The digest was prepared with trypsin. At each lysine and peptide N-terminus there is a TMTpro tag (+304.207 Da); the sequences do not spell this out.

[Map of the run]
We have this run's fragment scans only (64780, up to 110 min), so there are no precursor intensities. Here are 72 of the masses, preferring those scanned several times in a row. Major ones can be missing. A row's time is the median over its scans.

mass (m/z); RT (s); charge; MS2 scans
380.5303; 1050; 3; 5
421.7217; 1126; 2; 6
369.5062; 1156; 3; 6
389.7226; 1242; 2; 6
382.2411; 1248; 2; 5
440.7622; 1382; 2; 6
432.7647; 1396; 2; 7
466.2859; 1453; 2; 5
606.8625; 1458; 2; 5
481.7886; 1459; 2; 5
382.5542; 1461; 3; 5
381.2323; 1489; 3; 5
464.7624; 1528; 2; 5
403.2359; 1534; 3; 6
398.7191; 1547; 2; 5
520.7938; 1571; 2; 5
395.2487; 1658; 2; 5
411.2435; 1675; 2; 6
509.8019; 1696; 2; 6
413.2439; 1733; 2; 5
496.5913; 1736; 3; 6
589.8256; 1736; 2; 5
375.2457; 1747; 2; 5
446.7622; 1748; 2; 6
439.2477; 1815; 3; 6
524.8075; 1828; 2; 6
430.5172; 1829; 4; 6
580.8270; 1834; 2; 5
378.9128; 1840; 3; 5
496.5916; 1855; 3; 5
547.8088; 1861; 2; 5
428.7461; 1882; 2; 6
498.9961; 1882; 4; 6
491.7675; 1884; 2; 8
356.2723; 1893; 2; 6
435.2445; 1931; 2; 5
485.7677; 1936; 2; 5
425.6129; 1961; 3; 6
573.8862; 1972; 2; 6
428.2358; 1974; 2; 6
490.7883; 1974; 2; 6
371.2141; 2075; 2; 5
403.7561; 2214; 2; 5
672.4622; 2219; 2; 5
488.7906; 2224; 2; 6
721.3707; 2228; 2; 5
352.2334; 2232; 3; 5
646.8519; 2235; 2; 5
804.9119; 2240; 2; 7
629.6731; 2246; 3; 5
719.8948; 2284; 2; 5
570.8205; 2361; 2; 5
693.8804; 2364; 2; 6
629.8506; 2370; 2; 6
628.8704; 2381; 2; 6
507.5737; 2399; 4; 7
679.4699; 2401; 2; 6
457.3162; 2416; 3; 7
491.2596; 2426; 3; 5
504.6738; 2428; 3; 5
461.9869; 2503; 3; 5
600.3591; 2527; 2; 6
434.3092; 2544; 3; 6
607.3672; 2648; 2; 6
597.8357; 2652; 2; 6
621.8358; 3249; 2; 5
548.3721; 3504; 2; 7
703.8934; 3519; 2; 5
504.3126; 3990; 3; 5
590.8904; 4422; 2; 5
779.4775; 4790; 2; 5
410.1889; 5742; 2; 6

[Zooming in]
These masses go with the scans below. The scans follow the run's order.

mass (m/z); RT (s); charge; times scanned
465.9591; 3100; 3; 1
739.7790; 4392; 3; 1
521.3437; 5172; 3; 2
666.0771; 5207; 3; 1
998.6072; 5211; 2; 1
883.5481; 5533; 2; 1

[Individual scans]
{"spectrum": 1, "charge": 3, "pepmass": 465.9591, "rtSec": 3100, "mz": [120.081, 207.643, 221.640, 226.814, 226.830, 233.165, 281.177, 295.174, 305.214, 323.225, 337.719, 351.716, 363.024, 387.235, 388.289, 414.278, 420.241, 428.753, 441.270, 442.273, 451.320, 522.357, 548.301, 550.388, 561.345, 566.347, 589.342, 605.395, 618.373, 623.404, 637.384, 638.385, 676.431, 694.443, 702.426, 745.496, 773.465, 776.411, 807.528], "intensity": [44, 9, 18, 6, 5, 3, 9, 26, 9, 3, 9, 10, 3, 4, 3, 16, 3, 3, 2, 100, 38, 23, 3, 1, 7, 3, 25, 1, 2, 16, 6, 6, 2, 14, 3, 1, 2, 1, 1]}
Matches:
- HFLATAK [99%]
Ion assignments: 120.081: F immonium, 221.640: b1++, 295.174: b2++, 305.214: cleaved tag, 351.716: b3++, 387.235: b4++, 414.278: a1, 428.753: b5-H2O++, 442.273: b1, 451.320: y1, 522.357: y2, 561.345: a2, 589.342: b2, 605.395: y3-H2O, 623.404: y3, 676.431: y4-H2O, 694.443: y4, 702.426: b3, 773.465: b4, 807.528: y5

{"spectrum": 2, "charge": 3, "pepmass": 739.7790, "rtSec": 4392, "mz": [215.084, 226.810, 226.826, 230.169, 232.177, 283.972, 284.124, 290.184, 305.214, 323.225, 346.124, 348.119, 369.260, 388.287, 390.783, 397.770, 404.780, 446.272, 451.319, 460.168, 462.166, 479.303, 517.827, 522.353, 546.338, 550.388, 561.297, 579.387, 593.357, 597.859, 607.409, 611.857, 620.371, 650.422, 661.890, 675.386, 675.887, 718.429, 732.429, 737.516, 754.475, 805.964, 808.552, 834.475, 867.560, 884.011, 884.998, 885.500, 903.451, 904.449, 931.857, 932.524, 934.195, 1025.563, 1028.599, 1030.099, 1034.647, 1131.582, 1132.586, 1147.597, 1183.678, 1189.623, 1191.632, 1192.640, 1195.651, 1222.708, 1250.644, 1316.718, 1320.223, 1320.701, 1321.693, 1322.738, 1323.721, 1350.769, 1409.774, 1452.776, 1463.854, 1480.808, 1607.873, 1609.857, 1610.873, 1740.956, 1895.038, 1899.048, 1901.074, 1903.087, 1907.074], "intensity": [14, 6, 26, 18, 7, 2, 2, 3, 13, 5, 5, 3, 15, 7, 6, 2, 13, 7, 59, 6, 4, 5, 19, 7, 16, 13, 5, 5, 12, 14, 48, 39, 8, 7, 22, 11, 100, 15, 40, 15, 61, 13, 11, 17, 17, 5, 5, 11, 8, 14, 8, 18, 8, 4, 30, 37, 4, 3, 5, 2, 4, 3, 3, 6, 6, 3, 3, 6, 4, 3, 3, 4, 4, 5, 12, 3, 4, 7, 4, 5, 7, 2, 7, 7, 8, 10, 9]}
Matches:
- KAPEGMQIFGVK [99%]
Ion assignments: 284.124: internal-PEG, 305.214: cleaved tag, 369.260: b1++, 404.780: b2++, 451.319: y1, 517.827: b4++, 546.338: b5++, 550.388: y2, 607.409: y3, 611.857: b6++, 675.887: b7++, 732.429: b8++, 737.516: b1, 754.475: y4, 805.964: b9++, 808.552: b2, 834.475: b10++, 867.560: y5, 884.011: b11++, 1034.647: b4, 1183.678: y8, 1222.708: b6, 1350.769: b7, 1409.774: y10, 1463.854: b8, 1480.808: y11

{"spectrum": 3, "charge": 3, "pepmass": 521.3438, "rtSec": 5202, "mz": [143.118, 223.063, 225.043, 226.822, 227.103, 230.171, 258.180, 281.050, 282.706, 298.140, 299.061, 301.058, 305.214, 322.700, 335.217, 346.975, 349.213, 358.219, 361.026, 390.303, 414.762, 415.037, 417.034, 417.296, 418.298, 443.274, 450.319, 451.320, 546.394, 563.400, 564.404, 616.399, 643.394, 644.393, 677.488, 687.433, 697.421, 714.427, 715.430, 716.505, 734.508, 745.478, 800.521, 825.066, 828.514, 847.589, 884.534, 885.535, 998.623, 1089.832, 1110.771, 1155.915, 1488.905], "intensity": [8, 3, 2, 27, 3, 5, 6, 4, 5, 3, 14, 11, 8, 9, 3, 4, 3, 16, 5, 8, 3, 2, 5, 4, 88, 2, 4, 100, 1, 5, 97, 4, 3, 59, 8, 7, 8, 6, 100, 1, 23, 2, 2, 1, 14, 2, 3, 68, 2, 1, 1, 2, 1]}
Matches:
- LPEALGILK [99%]
Ion assignments: 227.103: internal-PE, 282.706: y2++, 298.140: internal-PEA, 305.214: cleaved tag, 390.303: a1, 418.298: b1, 451.320: y1, 546.394: y2-H2O, 564.404: y2, 616.399: a3, 644.393: b3, 677.488: y3, 687.433: a4, 697.421: b4-H2O, 715.430: b4, 734.508: y4, 800.521: a5, 828.514: b5, 847.589: y5, 885.535: b6, 998.623: b7

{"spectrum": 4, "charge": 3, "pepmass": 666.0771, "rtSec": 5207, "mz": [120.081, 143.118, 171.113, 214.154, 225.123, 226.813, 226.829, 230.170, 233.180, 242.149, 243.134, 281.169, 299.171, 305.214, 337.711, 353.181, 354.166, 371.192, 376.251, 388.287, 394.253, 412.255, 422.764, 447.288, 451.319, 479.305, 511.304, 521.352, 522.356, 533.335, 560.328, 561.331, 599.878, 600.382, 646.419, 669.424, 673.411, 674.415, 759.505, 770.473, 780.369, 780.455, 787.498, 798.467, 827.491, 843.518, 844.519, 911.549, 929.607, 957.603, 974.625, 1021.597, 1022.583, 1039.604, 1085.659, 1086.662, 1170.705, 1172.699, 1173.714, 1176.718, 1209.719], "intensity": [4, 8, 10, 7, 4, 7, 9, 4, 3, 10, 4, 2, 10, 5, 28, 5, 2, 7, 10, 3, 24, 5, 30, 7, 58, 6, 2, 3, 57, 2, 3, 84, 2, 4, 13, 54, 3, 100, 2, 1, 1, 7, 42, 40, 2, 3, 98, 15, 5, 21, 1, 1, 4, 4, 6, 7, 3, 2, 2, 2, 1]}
Matches:
- AANIIGIQIEFAK [99%]
Ion assignments: 120.081: F immonium, 143.118: internal-IG-CO, 171.113: internal-IG, 214.154: internal-IQ-CO, 225.123: internal-IE-H2O, 242.149: internal-IQ, 243.134: internal-IE, 299.171: internal-ANI, 305.214: cleaved tag, 353.181: internal-QIE-H2O, 371.192: internal-QIE, 376.251: b1, 412.255: internal-ANII, 447.288: b2, 451.319: y1, 511.304: y6-H2O++, 522.356: y2, 533.335: a3, 561.331: b3, 646.419: a4, 669.424: y3, 674.415: b4, 759.505: a5, 770.473: b5-NH3, 780.455: y4-H2O, 787.498: b5, 798.467: y4, 827.491: b6-NH3, 844.519: b6, 911.549: y5, 929.607: a7, 957.603: b7, 1021.597: y6-H2O, 1022.583: y6-NH3, 1039.604: y6, 1085.659: b8, 1086.662: b8 13C, 1209.719: y8

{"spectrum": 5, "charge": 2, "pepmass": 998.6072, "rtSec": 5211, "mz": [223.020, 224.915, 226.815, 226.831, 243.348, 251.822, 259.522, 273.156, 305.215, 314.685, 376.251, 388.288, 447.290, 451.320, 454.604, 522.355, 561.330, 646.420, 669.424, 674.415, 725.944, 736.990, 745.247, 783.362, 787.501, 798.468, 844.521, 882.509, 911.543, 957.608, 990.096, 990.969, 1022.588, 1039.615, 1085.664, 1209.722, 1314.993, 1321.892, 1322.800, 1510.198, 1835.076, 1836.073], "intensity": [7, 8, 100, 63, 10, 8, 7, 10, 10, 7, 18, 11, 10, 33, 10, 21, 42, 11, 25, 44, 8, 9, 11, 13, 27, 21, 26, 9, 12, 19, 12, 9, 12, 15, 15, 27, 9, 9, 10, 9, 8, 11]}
Same neutral mass as scan 4, in a different charge state and at about the same time. The peaks in common include that scan's b8, y1, y2, y3, y4, y5, y6 and y8.
Matches:
- AANIIGIQIEFAK [99%]
Ion assignments: 305.215: cleaved tag, 376.251: b1, 447.290: b2, 451.320: y1, 522.355: y2, 561.330: b3, 646.420: a4, 669.424: y3, 674.415: b4, 787.501: b5, 798.468: y4, 844.521: b6, 911.543: y5, 957.608: b7, 990.096: prec-NH3++, 1022.588: y6-NH3, 1039.615: y6, 1085.664: b8, 1209.722: y8, 1322.800: y9

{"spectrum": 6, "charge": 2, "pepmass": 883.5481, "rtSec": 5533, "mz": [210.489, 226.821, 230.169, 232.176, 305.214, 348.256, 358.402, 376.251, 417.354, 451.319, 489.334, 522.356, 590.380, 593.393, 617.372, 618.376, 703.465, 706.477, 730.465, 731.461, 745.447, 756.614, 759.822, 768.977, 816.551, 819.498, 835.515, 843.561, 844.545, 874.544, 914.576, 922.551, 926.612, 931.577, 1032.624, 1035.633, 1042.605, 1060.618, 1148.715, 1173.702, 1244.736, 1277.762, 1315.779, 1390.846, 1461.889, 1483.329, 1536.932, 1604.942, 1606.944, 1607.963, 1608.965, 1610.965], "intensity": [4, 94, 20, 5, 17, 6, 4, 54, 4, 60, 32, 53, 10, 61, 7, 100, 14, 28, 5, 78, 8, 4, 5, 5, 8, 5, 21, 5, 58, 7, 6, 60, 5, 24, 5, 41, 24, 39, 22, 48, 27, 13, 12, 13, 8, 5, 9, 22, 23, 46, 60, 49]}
Matches:
- ALEIISELAAK [99%]
Ion assignments: 305.214: cleaved tag, 348.256: a1, 376.251: b1, 451.319: y1, 489.334: b2, 522.356: y2, 590.380: a3, 593.393: y3, 618.376: b3, 703.465: a4, 706.477: y4, 731.461: b4, 816.551: a5, 835.515: y5, 844.545: b5, 874.544: prec-H2O++, 922.551: y6, 931.577: b6, 1032.624: a7, 1035.633: y7, 1042.605: b7-H2O, 1060.618: b7, 1148.715: y8, 1173.702: b8, 1244.736: b9, 1277.762: y9, 1315.779: b10, 1390.846: y10

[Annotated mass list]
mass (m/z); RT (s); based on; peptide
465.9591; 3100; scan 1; HFLATAK
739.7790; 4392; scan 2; KAPEGMQIFGVK
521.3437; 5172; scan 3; LPEALGILK
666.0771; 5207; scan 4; AANIIGIQIEFAK
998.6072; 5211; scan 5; AANIIGIQIEFAK
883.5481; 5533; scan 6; ALEIISELAAK